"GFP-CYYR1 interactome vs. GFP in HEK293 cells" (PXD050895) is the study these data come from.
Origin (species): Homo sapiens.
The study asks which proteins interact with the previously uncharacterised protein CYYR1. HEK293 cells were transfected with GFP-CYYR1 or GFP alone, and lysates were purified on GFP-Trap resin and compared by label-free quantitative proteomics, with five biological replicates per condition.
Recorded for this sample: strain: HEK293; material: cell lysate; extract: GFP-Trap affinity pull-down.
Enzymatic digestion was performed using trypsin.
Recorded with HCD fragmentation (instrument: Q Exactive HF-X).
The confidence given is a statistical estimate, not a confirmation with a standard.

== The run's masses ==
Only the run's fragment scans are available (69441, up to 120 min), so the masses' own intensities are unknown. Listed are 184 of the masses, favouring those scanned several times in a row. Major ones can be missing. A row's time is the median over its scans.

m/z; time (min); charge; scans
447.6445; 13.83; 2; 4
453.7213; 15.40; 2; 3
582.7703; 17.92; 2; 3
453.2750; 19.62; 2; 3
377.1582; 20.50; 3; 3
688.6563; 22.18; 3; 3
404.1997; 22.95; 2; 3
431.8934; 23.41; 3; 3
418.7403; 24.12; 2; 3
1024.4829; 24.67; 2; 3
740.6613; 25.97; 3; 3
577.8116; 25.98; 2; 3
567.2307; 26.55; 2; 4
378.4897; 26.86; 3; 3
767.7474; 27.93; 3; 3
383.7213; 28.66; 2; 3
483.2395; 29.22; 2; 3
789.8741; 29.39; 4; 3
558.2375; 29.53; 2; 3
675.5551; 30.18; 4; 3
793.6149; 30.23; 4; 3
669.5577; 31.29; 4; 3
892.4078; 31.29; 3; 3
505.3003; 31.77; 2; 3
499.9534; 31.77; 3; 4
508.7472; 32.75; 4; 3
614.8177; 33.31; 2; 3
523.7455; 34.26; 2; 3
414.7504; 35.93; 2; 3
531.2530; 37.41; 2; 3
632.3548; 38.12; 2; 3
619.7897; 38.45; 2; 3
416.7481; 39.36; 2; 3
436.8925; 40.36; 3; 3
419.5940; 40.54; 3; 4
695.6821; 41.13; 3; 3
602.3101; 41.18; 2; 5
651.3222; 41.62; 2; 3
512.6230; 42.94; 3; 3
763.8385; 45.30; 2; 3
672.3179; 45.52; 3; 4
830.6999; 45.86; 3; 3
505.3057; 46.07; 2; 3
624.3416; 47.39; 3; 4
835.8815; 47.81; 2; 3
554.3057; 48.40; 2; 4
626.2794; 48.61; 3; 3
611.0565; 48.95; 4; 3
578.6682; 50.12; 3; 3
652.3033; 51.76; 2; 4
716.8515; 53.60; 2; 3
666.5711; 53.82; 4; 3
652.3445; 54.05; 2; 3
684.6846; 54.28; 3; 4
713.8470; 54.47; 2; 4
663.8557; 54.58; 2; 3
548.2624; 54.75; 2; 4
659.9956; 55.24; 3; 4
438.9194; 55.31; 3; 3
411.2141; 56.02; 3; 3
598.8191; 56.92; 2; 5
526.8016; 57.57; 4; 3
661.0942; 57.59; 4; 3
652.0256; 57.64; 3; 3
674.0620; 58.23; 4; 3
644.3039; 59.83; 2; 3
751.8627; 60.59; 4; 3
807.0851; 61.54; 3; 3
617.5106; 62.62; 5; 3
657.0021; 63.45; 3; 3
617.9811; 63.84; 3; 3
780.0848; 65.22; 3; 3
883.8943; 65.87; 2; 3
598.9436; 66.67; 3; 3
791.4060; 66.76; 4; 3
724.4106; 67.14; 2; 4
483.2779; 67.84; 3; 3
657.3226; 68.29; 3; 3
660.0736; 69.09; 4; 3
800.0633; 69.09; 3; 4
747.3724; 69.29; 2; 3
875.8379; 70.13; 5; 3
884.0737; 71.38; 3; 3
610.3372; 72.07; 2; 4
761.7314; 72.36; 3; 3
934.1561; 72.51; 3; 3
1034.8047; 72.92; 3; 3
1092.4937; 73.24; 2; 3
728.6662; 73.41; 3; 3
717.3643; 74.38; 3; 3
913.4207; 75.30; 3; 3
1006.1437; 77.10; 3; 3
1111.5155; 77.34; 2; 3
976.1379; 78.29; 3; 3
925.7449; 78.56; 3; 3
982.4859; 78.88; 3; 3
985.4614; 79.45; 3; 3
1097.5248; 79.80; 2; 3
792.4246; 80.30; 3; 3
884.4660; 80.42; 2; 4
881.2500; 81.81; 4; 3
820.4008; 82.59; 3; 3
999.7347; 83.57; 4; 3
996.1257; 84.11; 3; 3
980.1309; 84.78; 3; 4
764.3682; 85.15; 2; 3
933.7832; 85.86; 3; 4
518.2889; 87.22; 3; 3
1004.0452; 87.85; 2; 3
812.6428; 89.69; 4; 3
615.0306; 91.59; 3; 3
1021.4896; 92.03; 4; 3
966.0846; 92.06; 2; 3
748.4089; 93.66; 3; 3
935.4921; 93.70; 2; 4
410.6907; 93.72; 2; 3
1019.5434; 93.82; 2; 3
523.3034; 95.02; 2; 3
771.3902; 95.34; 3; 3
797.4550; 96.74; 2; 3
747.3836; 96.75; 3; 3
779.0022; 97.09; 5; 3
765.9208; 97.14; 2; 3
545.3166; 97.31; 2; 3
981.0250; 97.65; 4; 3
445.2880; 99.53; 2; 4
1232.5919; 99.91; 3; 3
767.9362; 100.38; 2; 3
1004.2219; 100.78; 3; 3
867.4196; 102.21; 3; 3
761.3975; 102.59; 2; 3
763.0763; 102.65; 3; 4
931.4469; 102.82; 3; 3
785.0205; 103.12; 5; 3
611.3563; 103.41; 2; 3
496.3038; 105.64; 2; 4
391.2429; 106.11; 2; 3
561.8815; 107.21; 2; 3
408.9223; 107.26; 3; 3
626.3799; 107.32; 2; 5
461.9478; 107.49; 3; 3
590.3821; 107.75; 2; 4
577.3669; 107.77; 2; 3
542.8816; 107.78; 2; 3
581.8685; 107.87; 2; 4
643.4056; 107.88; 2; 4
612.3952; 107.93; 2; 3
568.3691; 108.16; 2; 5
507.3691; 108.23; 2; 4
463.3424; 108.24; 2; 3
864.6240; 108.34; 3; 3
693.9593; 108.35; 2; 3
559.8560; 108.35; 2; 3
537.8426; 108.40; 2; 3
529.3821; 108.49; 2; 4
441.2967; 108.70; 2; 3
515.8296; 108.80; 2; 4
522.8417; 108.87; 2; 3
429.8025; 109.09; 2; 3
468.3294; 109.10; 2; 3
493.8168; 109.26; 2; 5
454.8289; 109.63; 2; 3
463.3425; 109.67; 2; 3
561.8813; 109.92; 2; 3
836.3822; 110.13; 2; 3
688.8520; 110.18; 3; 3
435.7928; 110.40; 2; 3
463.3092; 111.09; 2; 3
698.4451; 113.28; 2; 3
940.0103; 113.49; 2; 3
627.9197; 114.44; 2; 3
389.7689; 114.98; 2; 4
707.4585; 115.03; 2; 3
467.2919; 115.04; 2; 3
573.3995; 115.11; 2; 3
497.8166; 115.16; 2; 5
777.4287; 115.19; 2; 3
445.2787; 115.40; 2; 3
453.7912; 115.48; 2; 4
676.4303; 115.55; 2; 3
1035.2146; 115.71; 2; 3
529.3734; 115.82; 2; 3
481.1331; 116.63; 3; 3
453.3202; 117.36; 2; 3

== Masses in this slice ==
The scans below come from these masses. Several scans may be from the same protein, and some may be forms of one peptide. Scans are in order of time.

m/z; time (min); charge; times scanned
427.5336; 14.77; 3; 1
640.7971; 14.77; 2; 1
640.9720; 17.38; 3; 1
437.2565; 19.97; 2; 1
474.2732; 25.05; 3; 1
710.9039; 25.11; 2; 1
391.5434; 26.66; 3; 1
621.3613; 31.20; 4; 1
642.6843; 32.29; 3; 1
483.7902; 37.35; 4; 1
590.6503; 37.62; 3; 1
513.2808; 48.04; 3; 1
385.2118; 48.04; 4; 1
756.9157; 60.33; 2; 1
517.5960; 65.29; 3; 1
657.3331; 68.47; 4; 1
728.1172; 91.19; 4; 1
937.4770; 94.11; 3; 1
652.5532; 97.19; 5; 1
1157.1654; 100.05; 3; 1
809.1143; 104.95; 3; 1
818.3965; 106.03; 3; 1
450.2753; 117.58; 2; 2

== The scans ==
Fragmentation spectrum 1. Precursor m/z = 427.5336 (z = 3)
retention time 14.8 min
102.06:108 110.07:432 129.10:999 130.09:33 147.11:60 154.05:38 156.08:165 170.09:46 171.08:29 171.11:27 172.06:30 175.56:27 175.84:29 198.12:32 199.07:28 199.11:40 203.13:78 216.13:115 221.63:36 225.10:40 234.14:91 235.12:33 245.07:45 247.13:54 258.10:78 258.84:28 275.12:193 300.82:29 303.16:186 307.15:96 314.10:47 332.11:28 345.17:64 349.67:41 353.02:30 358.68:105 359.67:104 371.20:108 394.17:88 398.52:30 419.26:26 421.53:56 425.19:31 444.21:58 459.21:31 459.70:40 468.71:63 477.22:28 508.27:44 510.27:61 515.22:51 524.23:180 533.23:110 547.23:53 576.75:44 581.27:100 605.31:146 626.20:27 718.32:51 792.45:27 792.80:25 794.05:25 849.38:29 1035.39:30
Peak labels:
- 147.11: y1 +K
- 234.14: y2 +S
- 371.20: y3 +H
- 508.27: y4 +H
- 605.31: y5 +P
- 303.16: y5^2+
- 849.38: y7 +DE
- 425.19: y7^2+
- 468.71: y8^2+ +S
- 533.23: y9^2+ +E
- 398.52: y10^3+ +K
- 216.13: b2 +SK
- 345.17: b3 +E
- 547.23: b5 +SD
- 524.23: b9^2+
- 129.10: y1-H2O
- 130.09: y1-NH3
- 358.68: y6-H2O^2+
- 459.70: y8-H2O^2+
- 198.12: b2-H2O
- 199.11: b2-NH3
- 515.22: b9-H2O^2+
- 421.53: prec-H2O^3+
- 314.10: internal ESD-H2O
- 332.11: internal ESD
- 459.21: internal PHHS
- 102.06: imm. E
- 110.07: imm. H
Candidate peptides:
- SKESDEPHHSK [high, 99%]

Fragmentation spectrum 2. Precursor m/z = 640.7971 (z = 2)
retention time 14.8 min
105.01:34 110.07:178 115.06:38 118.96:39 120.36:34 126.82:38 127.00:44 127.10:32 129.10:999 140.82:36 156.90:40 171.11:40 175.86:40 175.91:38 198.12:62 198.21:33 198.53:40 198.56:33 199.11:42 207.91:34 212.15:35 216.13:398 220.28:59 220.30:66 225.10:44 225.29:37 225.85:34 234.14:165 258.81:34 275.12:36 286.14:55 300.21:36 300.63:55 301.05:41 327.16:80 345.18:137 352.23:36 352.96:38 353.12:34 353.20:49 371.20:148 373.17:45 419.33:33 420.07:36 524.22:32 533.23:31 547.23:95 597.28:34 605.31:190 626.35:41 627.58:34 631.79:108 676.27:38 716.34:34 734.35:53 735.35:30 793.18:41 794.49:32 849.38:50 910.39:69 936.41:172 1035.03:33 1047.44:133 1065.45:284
The same neutral mass as scan 1, at another charge and at about the same time. Recurring here: scan 1's b3, b5, b9^2+, y2, y3, y5, y7 and y9^2+.
Peak labels:
- 234.14: y2 +SK
- 371.20: y3 +H
- 605.31: y5 +PH
- 734.35: y6 +E
- 849.38: y7 +D
- 936.41: y8 +S
- 1065.45: y9 +E
- 533.23: y9^2+
- 597.28: y10^2+ +K
- 216.13: b2 +SK
- 345.18: b3 +E
- 547.23: b5 +SD
- 676.27: b6 +E
- 910.39: b8 +PH
- 1047.44: b9 +H
- 524.22: b9^2+
- 129.10: y1-H2O
- 353.20: y3-H2O
- 716.34: y6-H2O
- 198.12: b2-H2O
- 199.11: b2-NH3
- 327.16: b3-H2O
- 631.79: prec-H2O^2+
- 225.10: internal HS
- 275.12: internal HH
- 110.07: imm. H
Candidate peptides:
- SKESDEPHHSK [high, 99%]

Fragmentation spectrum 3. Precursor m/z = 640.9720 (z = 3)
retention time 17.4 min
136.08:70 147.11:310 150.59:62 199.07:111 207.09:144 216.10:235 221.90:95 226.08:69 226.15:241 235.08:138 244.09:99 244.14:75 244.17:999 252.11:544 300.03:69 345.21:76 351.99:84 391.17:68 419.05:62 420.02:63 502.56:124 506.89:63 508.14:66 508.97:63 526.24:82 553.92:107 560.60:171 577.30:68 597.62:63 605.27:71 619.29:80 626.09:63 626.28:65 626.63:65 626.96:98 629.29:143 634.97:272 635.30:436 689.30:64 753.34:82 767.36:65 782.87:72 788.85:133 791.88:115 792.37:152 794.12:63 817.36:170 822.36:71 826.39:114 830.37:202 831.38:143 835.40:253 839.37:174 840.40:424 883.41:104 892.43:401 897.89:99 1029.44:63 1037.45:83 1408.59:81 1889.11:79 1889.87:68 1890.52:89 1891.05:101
Peak labels:
- 147.11: y1 +K
- 244.17: y2 +P
- 345.21: y3 +T
- 791.88: y14^2+
- 835.40: y15^2+ +S
- 892.43: y16^2+ +N
- 252.11: b2 +HN
- 1029.44: b9
- 689.30: b12^2+ +HPN
- 753.34: b13^2+ +Q
- 788.85: b14^2+ +A
- 839.37: b15^2+ +T
- 226.15: y2-H2O
- 826.39: y15-H2O^2+
- 883.41: y16-H2O^2+
- 235.08: b2-NH3
- 830.37: b15-H2O^2+
- 634.97: prec-H2O^3+
- 635.30: prec-NH3^3+
- 244.14: internal SR
Candidate peptides:
- HNSWSSSSRHPNQATPK [high, 99%]

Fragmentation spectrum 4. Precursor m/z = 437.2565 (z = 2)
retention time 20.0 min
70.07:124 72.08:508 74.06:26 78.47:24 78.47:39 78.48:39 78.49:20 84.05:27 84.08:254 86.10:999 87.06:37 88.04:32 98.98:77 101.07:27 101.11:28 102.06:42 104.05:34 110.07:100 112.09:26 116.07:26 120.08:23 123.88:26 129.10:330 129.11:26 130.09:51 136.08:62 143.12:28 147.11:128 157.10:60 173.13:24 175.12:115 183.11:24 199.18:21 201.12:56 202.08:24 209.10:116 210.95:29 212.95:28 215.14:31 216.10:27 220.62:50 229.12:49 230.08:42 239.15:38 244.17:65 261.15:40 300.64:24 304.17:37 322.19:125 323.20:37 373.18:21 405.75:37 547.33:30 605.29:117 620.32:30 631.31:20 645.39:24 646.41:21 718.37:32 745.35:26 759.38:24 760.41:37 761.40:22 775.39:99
Peak labels:
- 147.11: y1 +K
- 645.39: y5
- 323.20: y5^2+
- 760.41: y6 +D
- 229.12: b2 +LD
- 129.10: y1-H2O
- 130.09: y1-NH3
- 201.12: a2
- 84.05: imm. E-H2O
- 84.08: imm. K-NH3
- 86.10: imm. L/I
- 88.04: imm. D
- 101.07: imm. Q
- 101.11: imm. K
- 102.06: imm. E
Candidate peptides:
- LDIQEKK [medium, 80%]

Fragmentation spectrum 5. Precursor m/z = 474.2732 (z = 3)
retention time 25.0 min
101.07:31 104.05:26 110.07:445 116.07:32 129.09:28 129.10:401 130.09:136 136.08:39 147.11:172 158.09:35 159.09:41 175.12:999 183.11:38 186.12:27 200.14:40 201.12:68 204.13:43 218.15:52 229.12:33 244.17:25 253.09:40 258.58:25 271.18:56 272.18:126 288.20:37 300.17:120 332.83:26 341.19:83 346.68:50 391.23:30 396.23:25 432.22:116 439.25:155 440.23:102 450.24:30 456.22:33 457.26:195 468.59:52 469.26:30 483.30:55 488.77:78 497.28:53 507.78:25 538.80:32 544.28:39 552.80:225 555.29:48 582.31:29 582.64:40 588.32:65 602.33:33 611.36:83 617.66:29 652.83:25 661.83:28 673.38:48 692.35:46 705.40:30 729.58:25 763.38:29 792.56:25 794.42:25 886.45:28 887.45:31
Peak labels:
- 147.11: y1 +K
- 218.15: y2 +A
- 673.38: y6
- 483.30: b4
- 611.36: b5 +Q
- 432.22: b7^2+ +HD
- 488.77: b8^2+ +L
- 552.80: b9^2+ +Q
- 602.33: b10^2+ +V
- 129.10: y1-H2O
- 130.09: y1-NH3
- 201.12: y2-NH3
- 544.28: b9-NH3^2+
- 468.59: prec-NH3^3+
- 101.07: imm. Q
- 110.07: imm. H
Candidate peptides:
- NRLVQHDLQVAK [high, 99%]
Probable co-eluting peptide: KANIRNMSVIAHVDHGK, 4+, precursor 473.26. Ions: b2 200.14, y2 204.13, y3 341.19, y4 456.22, y6 692.35, y7 763.38

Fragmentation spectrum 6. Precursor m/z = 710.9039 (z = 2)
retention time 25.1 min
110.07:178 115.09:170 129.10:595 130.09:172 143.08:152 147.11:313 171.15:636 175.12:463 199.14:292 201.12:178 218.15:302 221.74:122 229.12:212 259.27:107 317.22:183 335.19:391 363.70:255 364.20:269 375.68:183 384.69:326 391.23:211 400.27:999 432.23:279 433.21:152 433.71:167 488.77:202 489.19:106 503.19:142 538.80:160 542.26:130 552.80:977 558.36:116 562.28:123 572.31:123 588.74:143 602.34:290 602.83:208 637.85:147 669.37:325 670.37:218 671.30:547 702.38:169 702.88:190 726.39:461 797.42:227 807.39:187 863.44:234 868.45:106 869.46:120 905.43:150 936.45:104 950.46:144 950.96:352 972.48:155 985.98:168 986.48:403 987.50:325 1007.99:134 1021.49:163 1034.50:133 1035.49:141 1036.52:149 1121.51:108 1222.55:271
The same neutral mass as scan 5, at another charge and at about the same time. Recurring here: scan 5's b7^2+, b8^2+, b9^2+, b10^2+, y1 and y2.
Peak labels:
- 147.11: y1 +K
- 218.15: y2 +A
- 317.22: y3 +V
- 558.36: y5 +LQ
- 863.44: b7
- 432.23: b7^2+
- 488.77: b8^2+ +L
- 552.80: b9^2+ +Q
- 602.34: b10^2+ +V
- 637.85: b11^2+ +A
- 129.10: y1-H2O
- 130.09: y1-NH3
- 201.12: y2-NH3
- 702.38: prec-NH3^2+
- 110.07: imm. H
- 702.88: prec-NH3^2+ 13C
Candidate peptides:
- NRLVQHDLQVAK [fairly high, 85%]

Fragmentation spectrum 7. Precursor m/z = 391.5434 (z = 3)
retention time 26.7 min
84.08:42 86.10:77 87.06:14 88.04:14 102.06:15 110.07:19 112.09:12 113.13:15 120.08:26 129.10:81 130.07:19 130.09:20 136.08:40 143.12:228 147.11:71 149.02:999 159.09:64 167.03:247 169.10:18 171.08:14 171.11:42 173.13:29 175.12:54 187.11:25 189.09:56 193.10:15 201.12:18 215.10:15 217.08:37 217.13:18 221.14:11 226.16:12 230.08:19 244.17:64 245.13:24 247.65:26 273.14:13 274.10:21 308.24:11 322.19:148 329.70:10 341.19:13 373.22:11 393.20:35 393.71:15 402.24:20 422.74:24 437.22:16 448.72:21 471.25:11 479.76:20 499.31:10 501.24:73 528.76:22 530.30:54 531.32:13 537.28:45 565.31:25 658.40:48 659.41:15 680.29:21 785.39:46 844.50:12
Peak labels:
- 175.12: y1 +R
- 402.24: y3 +NL
- 530.30: y4 +Q
- 658.40: y5 +K
- 329.70: y5^2+
- 422.74: y6^2+ +W
- 479.76: y7^2+ +N
- 537.28: y8^2+ +D
- 215.10: b2 +VD
- 471.25: y7-NH3^2+
- 528.76: y8-NH3^2+
- 187.11: a2
- 84.08: imm. K-NH3
- 86.10: imm. L/I
- 87.06: imm. N
- 88.04: imm. D
- 112.09: imm. R-NH3
- 159.09: imm. W
Candidate peptides:
- VDNWKQNLR [fairly high, 90%]

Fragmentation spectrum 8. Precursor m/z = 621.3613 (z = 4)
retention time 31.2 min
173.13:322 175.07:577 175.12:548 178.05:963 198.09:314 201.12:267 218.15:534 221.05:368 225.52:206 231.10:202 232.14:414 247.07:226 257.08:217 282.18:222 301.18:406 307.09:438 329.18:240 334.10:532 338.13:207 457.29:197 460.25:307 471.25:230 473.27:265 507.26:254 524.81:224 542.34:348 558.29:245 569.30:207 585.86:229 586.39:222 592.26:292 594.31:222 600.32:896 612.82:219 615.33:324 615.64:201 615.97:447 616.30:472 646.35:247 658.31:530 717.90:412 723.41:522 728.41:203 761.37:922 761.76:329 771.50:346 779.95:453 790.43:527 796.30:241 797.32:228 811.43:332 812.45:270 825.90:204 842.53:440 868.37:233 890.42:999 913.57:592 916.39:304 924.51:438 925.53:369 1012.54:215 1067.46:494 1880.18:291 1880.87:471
Peak labels:
- 569.30: y5
- 811.43: y7 +NK
- 924.51: y8 +I
- 717.90: y13^2+
- 728.41: y19^3+
- 790.43: y21^3+ +SV
- 201.12: b2 +LS
- 524.81: b9^2+
- 723.41: b13^2+
- 779.95: b14^2+ +L
- 282.18: b3-H2O
- 173.13: a2
Candidate peptides:
- LSVIHRDVKPSNVLINKEGHVK [fairly high, 90%]

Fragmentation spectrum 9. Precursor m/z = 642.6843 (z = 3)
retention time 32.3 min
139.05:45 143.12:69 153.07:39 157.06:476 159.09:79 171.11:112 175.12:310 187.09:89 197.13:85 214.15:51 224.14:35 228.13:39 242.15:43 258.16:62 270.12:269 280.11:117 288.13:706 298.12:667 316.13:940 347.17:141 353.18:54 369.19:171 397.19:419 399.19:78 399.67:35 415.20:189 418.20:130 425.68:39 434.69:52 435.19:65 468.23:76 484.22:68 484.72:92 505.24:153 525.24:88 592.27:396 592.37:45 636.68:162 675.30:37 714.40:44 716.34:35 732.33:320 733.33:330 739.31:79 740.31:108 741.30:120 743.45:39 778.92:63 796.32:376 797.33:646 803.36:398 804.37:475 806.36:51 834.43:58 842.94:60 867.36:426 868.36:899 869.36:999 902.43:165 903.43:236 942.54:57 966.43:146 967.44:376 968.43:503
Peak labels:
- 175.12: y1 +R
- 743.45: y6
- 942.54: y8 +AQ
- 592.37: y10^2+ +LK
- 714.40: y12^2+ +ED
- 778.92: y13^2+ +E
- 842.94: y14^2+ +Q
- 242.15: b2 +QL
- 834.43: y14-NH3^2+
- 224.14: b2-H2O
- 353.18: b3-NH3
- 214.15: a2
- 636.68: prec-H2O^3+
Candidate peptides:
- QLQEEDLKAQAQLQKR [fairly high, 90%]

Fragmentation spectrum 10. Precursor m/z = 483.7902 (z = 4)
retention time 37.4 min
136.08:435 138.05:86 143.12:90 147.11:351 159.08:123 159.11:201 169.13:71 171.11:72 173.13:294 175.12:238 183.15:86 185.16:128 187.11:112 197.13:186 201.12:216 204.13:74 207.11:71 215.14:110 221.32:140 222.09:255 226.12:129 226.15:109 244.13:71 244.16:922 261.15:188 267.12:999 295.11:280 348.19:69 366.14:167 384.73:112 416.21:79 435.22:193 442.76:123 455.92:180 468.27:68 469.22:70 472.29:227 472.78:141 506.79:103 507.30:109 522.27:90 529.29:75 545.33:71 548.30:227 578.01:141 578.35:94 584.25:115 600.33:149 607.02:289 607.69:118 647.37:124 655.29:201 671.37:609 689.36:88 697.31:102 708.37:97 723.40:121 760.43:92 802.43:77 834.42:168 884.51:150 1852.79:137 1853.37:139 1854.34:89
Relative to scan 8, the neutral mass is about 550.28 Da lighter. Shared peaks include that scan's b2 and b13^2+. Moved by the same mass, divided by the ion's charge: that scan's y13^2+ to 442.76 (y8^2+ here).
Peak labels:
- 147.11: y1 +K
- 261.15: y2 +N
- 244.16: y4^2+ +LI
- 884.51: y8
- 442.76: y8^2+
- 760.43: y13^2+
- 507.30: y13^3+
- 578.01: y15^3+ +VI
- 607.02: y16^3+ +S
- 201.12: b2 +LS
- 723.40: b13^2+
- 244.13: y2-NH3
- 173.13: a2
- 522.27: internal IHRD
Candidate peptides:
- LSVIHRDVKPSNVLINK [fairly high, 90%]

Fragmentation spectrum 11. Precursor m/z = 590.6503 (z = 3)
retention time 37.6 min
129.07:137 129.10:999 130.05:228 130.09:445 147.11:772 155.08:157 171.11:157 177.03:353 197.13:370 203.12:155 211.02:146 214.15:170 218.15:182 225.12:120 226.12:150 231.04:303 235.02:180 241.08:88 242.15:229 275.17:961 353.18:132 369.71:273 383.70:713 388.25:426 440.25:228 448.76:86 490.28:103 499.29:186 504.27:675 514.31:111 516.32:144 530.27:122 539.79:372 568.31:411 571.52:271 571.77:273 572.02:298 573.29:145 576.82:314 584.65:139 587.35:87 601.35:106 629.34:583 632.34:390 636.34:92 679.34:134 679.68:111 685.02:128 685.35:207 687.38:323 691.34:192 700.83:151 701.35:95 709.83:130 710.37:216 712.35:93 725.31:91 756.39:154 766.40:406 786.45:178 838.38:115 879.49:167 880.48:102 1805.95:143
Relative to scan 9, the neutral mass is about 156.10 Da lighter. Recurring here: that scan's b2. Moved by the same mass, divided by the ion's charge: scan 9's y6 to 587.35 (y5 here), y8 to 786.45 (y7 here), y10^2+ to 514.31 (y9^2+ here), y12^2+ to 636.34 (y11^2+ here).
Peak labels:
- 147.11: y1 +K
- 275.17: y2 +Q
- 388.25: y3 +L
- 516.32: y4 +Q
- 587.35: y5 +A
- 786.45: y7 +AQ
- 514.31: y9^2+ +LK
- 636.34: y11^2+ +ED
- 242.15: b2 +QL
- 129.10: y1-H2O
- 130.09: y1-NH3
- 499.29: y4-NH3
- 756.39: y13-NH3^2+
- 225.12: b2-NH3
- 353.18: b3-NH3
- 725.31: b6-H2O
- 838.38: b7-H2O
- 214.15: a2
- 584.65: prec-H2O^3+
Candidate peptides:
- QLQEEDLKAQAQLQK [high, 99%]

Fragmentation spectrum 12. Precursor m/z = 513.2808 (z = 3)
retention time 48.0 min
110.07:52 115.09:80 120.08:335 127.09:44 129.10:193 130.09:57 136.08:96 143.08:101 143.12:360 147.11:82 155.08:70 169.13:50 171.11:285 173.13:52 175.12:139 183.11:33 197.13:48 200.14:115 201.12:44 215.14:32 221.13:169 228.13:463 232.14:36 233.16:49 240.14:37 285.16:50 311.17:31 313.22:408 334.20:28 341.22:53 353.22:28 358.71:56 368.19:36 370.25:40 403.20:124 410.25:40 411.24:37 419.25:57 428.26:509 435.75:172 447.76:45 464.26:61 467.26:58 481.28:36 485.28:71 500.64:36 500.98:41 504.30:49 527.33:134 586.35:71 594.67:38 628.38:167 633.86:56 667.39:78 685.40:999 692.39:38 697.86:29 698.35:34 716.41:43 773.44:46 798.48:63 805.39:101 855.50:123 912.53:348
Peak labels:
- 175.12: y1 +R
- 586.35: y4 +PWK
- 485.28: y7^2+ +FHV
- 633.86: y10^2+ +PVT
- 143.08: b2 +AA
- 698.35: b7-H2O
- 115.09: a2
- 110.07: imm. H
- 120.08: imm. F
Candidate peptides:
- AAEPVTFHVPWKR [fairly high, 90%]

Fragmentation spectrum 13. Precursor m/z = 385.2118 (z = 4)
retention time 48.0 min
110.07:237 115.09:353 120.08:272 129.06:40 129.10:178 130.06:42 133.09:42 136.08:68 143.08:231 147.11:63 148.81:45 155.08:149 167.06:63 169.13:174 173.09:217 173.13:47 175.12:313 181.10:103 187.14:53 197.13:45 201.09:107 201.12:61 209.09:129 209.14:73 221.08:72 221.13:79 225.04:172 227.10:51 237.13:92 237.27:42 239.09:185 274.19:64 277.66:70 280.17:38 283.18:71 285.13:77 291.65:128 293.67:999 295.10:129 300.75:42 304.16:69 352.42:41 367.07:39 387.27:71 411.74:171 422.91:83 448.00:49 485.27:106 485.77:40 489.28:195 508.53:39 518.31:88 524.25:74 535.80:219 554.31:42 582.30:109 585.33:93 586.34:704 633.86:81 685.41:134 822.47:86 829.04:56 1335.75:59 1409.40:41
The same neutral mass as scan 12, in a different charge state and at about the same time. Shared peaks include that scan's b2, y1, y4 and y10^2+.
Peak labels:
- 175.12: y1 +R
- 586.34: y4 +PWK
- 685.41: y5 +V
- 822.47: y6 +H
- 411.74: y6^2+
- 535.80: y8^2+ +TF
- 585.33: y9^2+ +V
- 633.86: y10^2+ +P
- 422.91: y10^3+
- 143.08: b2 +AA
- 115.09: a2
- 582.30: internal PVTFH
- 110.07: imm. H
- 120.08: imm. F
Candidate peptides:
- AAEPVTFHVPWKR [high, 99%]

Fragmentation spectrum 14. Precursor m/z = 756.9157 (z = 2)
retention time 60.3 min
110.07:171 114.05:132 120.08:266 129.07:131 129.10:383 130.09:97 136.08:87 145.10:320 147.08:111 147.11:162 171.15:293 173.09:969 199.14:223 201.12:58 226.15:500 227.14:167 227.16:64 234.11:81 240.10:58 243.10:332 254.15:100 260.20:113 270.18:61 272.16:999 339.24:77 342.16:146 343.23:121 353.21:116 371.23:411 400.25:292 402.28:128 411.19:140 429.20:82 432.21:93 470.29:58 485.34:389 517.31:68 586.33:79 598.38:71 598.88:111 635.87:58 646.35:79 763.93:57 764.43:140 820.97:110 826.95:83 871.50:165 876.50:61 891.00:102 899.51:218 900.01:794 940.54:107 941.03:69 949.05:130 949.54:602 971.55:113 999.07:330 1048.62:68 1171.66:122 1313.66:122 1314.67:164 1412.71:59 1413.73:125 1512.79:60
Peak labels:
- 147.11: y1 +K
- 400.25: y4 +PGV
- 971.55: y9
- 1171.66: y11 +SI
- 586.33: y11^2+
- 635.87: y12^2+ +V
- 114.05: b1 +(ac)-A
- 243.10: b2 +E
- 342.16: b3 +V
- 429.20: b4 +S
- 129.10: y1-H2O
- 130.09: y1-NH3
- 411.19: b4-H2O
Candidate peptides:
- (ac)-AEVSIDQSKLPGVK [fairly high, 85%]
Probable co-eluting peptide: TAVVVGTITDDVRVQEVPKLK, 3+, precursor 756.44. Ions: b2 173.09, y2 260.20, b3 272.16, b4 371.23, b5 470.29, y4 485.34

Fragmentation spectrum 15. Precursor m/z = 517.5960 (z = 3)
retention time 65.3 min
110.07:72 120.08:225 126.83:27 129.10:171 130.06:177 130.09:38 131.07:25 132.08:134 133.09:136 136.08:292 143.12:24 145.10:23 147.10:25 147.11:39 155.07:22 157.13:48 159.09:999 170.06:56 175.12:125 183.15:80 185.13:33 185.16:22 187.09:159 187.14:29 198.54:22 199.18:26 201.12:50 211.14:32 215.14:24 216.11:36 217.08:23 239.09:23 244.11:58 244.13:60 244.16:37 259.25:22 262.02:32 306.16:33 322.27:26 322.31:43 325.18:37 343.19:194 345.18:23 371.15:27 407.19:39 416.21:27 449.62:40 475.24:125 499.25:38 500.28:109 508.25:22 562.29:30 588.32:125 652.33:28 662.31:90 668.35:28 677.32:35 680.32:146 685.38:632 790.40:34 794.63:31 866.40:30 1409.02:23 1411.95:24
Peak labels:
- 175.12: y1 +R
- 475.24: y3 +NW
- 588.32: y4 +L
- 685.38: y5 +P
- 343.19: y5^2+
- 244.13: b2 +KD
- 345.18: b3 +T
- 416.21: b4 +A
- 680.32: b6 +TY
- 866.40: b7 +W
- 668.35: y5-NH3
- 499.25: b5-H2O
- 662.31: b6-H2O
- 652.33: a6
- 183.15: internal PL-CO
- 211.14: internal PL
- 217.08: internal DT
- 325.18: internal PLN
- 136.08: imm. Y
- 159.09: imm. W
Candidate peptides:
- KDTATYWPLNWR [high, 99%]

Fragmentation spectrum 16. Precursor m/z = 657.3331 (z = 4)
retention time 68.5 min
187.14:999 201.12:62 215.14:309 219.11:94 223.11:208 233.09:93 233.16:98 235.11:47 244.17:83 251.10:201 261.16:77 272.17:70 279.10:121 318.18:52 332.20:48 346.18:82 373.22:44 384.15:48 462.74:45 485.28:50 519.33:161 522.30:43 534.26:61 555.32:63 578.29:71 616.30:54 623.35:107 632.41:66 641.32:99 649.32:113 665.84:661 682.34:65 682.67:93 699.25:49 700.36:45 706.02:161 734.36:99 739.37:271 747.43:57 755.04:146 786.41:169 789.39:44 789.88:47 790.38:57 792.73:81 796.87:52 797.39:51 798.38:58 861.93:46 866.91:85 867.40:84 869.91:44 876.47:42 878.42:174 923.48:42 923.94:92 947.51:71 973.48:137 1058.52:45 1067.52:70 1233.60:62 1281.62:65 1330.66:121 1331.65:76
Peak labels:
- 522.30: y4
- 623.35: y5 +T
- 786.41: y6 +Y
- 923.48: y7 +H
- 1067.52: y9 +SG
- 534.26: y9^2+
- 734.36: y13^2+
- 798.38: y14^2+ +Q
- 866.91: y15^2+ +H
- 578.29: y15^3+
- 923.94: y16^2+ +N
- 616.30: y16^3+
- 973.48: y17^2+ +V
- 649.32: y17^3+
- 682.34: y18^3+ +V
- 1058.52: y19^2+ +A
- 706.02: y19^3+
- 755.04: y20^3+ +F
- 792.73: y21^3+ +L
- 251.10: b2 +YS
- 789.39: y14-H2O^2+
- 789.88: y14-NH3^2+
- 233.09: b2-H2O
- 346.18: b3-H2O
- 223.11: a2
- 318.18: internal FAV
- 332.20: internal LFA
- 790.38: y14-NH3^2+ 13C
Candidate peptides:
- YSLFAVVNHQGTLESGHYTSFIR [high, 99%]
Probable co-eluting peptide: TLYDFPGNDAEDLPFKK, 3+, precursor 657.32. Ions: b2 215.14, y4 519.33, y5 632.41, y7 876.47, y11 1233.60, y12 1330.66

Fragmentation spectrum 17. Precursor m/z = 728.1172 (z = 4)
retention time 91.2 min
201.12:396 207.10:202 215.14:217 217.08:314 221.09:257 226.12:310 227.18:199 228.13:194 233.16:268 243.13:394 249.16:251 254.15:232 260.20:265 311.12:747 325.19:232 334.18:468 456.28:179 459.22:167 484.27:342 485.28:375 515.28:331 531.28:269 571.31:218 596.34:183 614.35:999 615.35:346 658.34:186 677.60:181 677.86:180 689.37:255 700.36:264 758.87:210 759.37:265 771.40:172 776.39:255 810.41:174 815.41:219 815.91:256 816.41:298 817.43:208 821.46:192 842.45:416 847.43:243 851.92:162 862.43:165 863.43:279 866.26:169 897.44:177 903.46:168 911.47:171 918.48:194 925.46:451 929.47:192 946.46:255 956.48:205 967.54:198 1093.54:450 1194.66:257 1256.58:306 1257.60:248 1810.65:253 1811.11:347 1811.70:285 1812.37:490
Peak labels:
- 311.12: y2 +YE
- 956.48: y7
- 1093.54: y8 +H
- 1256.58: y9 +Y
- 758.87: y11^2+ +LF
- 815.41: y12^2+ +L
- 925.46: y14^2+ +GY
- 515.28: b5
- 614.35: b6 +V
- 842.45: b8 +LD
- 929.47: b9 +S
- 254.15: b3-H2O
- 596.34: b6-H2O
- 911.47: b9-H2O
- 817.43: b15-H2O^2+
- 334.18: internal GYL
- 456.28: internal IKDV
- 759.37: y11^2+ 13C
- 815.91: y12^2+ 13C
- 816.41: y12^2+ 13C2
Candidate peptides:
- ASIKDVLDSEGYLLFYHKQFLEYE with an M+2 precursor [fairly high, 90%]

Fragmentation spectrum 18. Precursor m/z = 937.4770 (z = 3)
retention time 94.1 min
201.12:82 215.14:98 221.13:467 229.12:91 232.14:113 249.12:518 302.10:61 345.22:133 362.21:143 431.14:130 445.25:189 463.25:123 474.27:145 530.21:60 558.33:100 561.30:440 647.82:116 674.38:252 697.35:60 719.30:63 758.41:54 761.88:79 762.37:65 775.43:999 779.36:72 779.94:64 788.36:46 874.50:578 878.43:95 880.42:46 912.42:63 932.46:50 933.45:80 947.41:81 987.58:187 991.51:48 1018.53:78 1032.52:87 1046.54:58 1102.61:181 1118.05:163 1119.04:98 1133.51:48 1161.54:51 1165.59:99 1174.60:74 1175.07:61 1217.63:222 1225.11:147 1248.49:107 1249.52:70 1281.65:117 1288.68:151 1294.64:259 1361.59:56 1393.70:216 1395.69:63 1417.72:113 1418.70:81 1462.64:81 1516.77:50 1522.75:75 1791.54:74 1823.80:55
Peak labels:
- 232.14: y2 +GR
- 345.22: y3 +L
- 474.27: y4 +E
- 561.30: y5 +S
- 674.38: y6 +I
- 775.43: y7 +T
- 874.50: y8 +V
- 987.58: y9 +L
- 1102.61: y10 +D
- 1217.63: y11 +D
- 1288.68: y12 +A
- 1417.72: y13 +E
- 1516.77: y14 +V
- 1118.05: y20^2+
- 1174.60: y21^2+ +I
- 1225.11: y22^2+ +T
- 1281.65: y23^2+ +I
- 249.12: b2 +TF
- 362.21: b3 +I
- 463.25: b4 +T
- 1018.53: b9
- 1165.59: b10 +F
- 1294.64: b11 +E
- 647.82: b11^2+
- 1393.70: b12 +V
- 697.35: b12^2+
- 1522.75: b13 +E
- 761.88: b13^2+
- 912.42: b16^2+ +ADD
- 758.41: y7-NH3
- 445.25: b4-H2O
- 558.33: b5-H2O
- 221.13: a2
- 201.12: internal VT
- 215.14: internal IT
- 229.12: internal EV
- 302.10: internal ADD
- 431.14: internal EADD
Candidate peptides:
- TFITIGDRNFEVEADDLVTISELGR [high, 99%]

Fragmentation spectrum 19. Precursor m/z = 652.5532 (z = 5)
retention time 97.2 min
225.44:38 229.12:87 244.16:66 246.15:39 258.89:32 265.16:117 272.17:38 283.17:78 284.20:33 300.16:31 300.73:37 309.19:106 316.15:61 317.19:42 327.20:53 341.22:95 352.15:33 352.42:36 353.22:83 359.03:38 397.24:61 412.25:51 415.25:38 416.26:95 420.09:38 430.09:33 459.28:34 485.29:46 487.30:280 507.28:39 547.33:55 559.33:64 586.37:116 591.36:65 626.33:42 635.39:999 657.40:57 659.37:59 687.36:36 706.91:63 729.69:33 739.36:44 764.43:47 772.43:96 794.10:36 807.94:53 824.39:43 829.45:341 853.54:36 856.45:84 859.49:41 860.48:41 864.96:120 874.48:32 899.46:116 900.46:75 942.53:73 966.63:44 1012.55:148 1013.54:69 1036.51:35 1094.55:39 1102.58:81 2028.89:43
Peak labels:
- 246.15: y2 +AR
- 317.19: y3 +A
- 416.26: y4 +V
- 487.30: y5 +A
- 586.37: y6 +V
- 657.40: y7 +A
- 772.43: y8 +D
- 829.45: y9 +G
- 942.53: y10 +L
- 284.20: internal VAL
- 341.22: internal AVAV
- 412.25: internal VALQ
Candidate peptides:
- VAGFVRDLGCERVALQFPDQLLGDAVAVAAR with an M+2 precursor [fairly high, 90%]

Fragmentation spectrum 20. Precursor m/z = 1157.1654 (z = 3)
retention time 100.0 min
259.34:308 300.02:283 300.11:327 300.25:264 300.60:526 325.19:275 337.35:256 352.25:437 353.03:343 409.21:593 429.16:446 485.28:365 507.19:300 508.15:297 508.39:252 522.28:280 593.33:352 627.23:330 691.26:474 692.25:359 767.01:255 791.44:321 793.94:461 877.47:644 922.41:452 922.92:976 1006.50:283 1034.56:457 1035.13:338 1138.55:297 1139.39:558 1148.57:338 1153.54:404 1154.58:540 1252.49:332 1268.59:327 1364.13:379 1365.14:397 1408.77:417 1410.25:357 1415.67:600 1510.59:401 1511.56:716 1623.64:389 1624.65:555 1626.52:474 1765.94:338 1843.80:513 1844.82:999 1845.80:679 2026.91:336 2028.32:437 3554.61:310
Peak labels:
- 409.21: y3 +FDK
- 522.28: y4 +L
- 593.33: y5 +A
- 877.47: y8 +GNL
- 1006.50: y9 +E
- 1268.59: y11 +DF
- 1415.67: y12 +F
- 1843.80: y16
- 922.41: y16^2+
- 1139.39: b10
- 1252.49: b11 +I
- 691.26: b12^2+ +E
- 1510.59: b13 +E
- 1623.64: b14 +I
- 429.16: internal PDTD
- 922.92: y16^2+ 13C
- 1624.65: b14 13C
- 1844.82: y16 13C
Candidate peptides:
- NKDDECFGDDIEEIPDTDFDFEGNLALFDK with an M+3 precursor [fairly high, 90%]

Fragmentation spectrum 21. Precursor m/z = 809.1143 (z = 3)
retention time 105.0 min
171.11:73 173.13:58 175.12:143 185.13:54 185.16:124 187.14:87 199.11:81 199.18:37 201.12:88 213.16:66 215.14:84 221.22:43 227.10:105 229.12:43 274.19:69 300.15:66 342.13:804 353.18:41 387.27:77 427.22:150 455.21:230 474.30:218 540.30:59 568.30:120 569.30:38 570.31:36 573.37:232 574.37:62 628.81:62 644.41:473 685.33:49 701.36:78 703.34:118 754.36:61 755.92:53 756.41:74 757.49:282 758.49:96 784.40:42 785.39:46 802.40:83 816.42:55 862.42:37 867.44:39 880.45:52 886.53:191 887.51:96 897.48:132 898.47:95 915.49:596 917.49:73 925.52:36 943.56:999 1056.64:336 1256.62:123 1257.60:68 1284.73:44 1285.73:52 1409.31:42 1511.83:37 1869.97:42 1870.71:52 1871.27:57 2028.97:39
Peak labels:
- 175.12: y1 +R
- 274.19: y2 +V
- 387.27: y3 +I
- 474.30: y4 +S
- 573.37: y5 +V
- 644.41: y6 +A
- 757.49: y7 +I
- 886.53: y8 +E
- 943.56: y9 +G
- 1056.64: y10 +L
- 1284.73: y12 +DI
- 755.92: y14^2+ +PE
- 213.16: b2 +VL
- 570.31: b5 +DKN
- 701.36: b6 +M
- 802.40: b7 +T
- 915.49: b8 +I
- 1256.62: b11 +PED
- 628.81: b11^2+
- 784.40: b7-H2O
- 785.39: b7-NH3
- 897.48: b8-H2O
- 898.47: b8-NH3
- 185.16: a2
- 171.11: internal LG
- 173.13: internal SI-CO
- 185.13: internal IA
- 187.14: internal TI-CO
- 199.11: internal PE-CO
- 201.12: internal SI
- 215.14: internal TI
- 227.10: internal PE
- 229.12: internal LD
- 300.15: internal LGE
- 342.13: internal PED
- 455.21: internal IPED
- 568.30: internal PEDIL
- 1285.73: y12 13C
Candidate peptides:
- VLDKNMTIPEDILGEIAVSIVR [high, 99%]

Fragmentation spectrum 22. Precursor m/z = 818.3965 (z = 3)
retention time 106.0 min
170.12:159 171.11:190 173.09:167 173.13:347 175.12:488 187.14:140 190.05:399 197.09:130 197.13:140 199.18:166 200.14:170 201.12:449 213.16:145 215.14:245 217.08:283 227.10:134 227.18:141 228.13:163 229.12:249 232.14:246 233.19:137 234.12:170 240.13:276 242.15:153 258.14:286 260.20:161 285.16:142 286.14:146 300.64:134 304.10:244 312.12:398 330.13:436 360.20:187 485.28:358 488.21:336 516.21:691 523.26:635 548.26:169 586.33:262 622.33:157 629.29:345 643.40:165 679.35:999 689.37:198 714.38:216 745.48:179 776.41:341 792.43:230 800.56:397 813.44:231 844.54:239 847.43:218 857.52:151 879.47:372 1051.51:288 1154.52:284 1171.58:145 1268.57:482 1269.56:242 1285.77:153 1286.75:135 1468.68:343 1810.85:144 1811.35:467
Peak labels:
- 175.12: y1 +R
- 232.14: y2 +G
- 360.20: y3 +Q
- 523.26: y4 +Y
- 622.33: y5 +V
- 679.35: y6 +G
- 792.43: y7 +L
- 879.47: y8 +S
- 1051.51: y10 +GD
- 1154.52: y11 +C
- 1268.57: y12 +N
- 1468.68: y14 +SI
- 330.13: b3 +(ac)-ATD
- 516.21: b4 +W
- 629.29: b5 +L
- 197.09: b2-H2O
- 312.12: b3-H2O
- 488.21: a4
- 240.13: internal LGS-H2O
- 258.14: internal LGS
Candidate peptides:
- (ac)-ATDWLGSIVSINCGDSLGVYQGR [high, 99%]

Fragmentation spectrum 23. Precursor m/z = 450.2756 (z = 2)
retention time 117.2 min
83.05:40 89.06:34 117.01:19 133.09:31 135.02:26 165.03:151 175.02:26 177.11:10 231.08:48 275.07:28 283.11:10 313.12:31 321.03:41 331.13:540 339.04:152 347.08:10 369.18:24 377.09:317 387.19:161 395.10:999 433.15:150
Peak labels: nothing assigned
Candidate peptides: unidentified

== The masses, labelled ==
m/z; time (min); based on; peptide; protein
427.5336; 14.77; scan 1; SKESDEPHHSK; CCDC50
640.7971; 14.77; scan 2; SKESDEPHHSK; CCDC50
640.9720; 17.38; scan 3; HNSWSSSSRHPNQATPK; EDC3
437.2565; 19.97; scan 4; LDIQEKK (uncertain); DHX36, if the peptide is right
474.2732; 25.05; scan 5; NRLVQHDLQVAK; CCDC50
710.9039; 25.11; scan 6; NRLVQHDLQVAK; CCDC50
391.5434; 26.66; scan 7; VDNWKQNLR; USP22
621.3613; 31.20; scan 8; LSVIHRDVKPSNVLINKEGHVK; MAP2K3
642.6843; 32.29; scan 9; QLQEEDLKAQAQLQKR; CCDC50
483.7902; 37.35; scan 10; LSVIHRDVKPSNVLINK; MAP2K3
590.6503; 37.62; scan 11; QLQEEDLKAQAQLQK; CCDC50
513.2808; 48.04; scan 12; AAEPVTFHVPWKR; C9orf40
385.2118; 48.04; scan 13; AAEPVTFHVPWKR; C9orf40
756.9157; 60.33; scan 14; (ac)-AEVSIDQSKLPGVK; CCDC50
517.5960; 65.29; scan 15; KDTATYWPLNWR; UBR7
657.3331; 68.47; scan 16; YSLFAVVNHQGTLESGHYTSFIR; USP22 (or a close relative)
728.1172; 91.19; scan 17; ASIKDVLDSEGYLLFYHKQFLEYE with an M+2 precursor; USP22
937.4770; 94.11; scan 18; TFITIGDRNFEVEADDLVTISELGR; MAP2K3
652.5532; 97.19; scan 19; VAGFVRDLGCERVALQFPDQLLGDAVAVAAR with an M+2 precursor; DPH2
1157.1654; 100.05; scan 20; NKDDECFGDDIEEIPDTDFDFEGNLALFDK with an M+3 precursor; EDC3
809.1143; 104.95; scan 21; VLDKNMTIPEDILGEIAVSIVR; MAP2K3
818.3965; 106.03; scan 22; (ac)-ATDWLGSIVSINCGDSLGVYQGR; EDC3
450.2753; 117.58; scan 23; unknown; -

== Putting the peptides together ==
- Scans 1, 2, 5, 6, 9, 11 and 14: 5 peptides of Coiled-coil domain-containing protein 50 (CCDC50, Q8IVM0). These scans cover residues 2-15, 49-76 and 249-259 of its 306 residues.
- Scans 3, 20 and 22: 3 peptides of Enhancer of mRNA-decapping protein 3 (EDC3, Q96F86). These scans cover residues 2-24, 159-175 and 186-215 of its 508 residues.
- Scans 7, 16 and 17: 3 peptides of Ubiquitin carboxyl-terminal hydrolase 22 (USP22, Q9UPT9). These scans cover residues 31-39, 463-485 and 502-525 of its 525 residues. 1 of the peptides could also come from a close relative.
- Scans 8, 10, 18 and 21: 4 peptides of Dual specificity mitogen-activated protein kinase kinase 3 (MAP2K3, P46734). These scans cover residues 48-72, 154-175 and 184-205 of its 347 residues.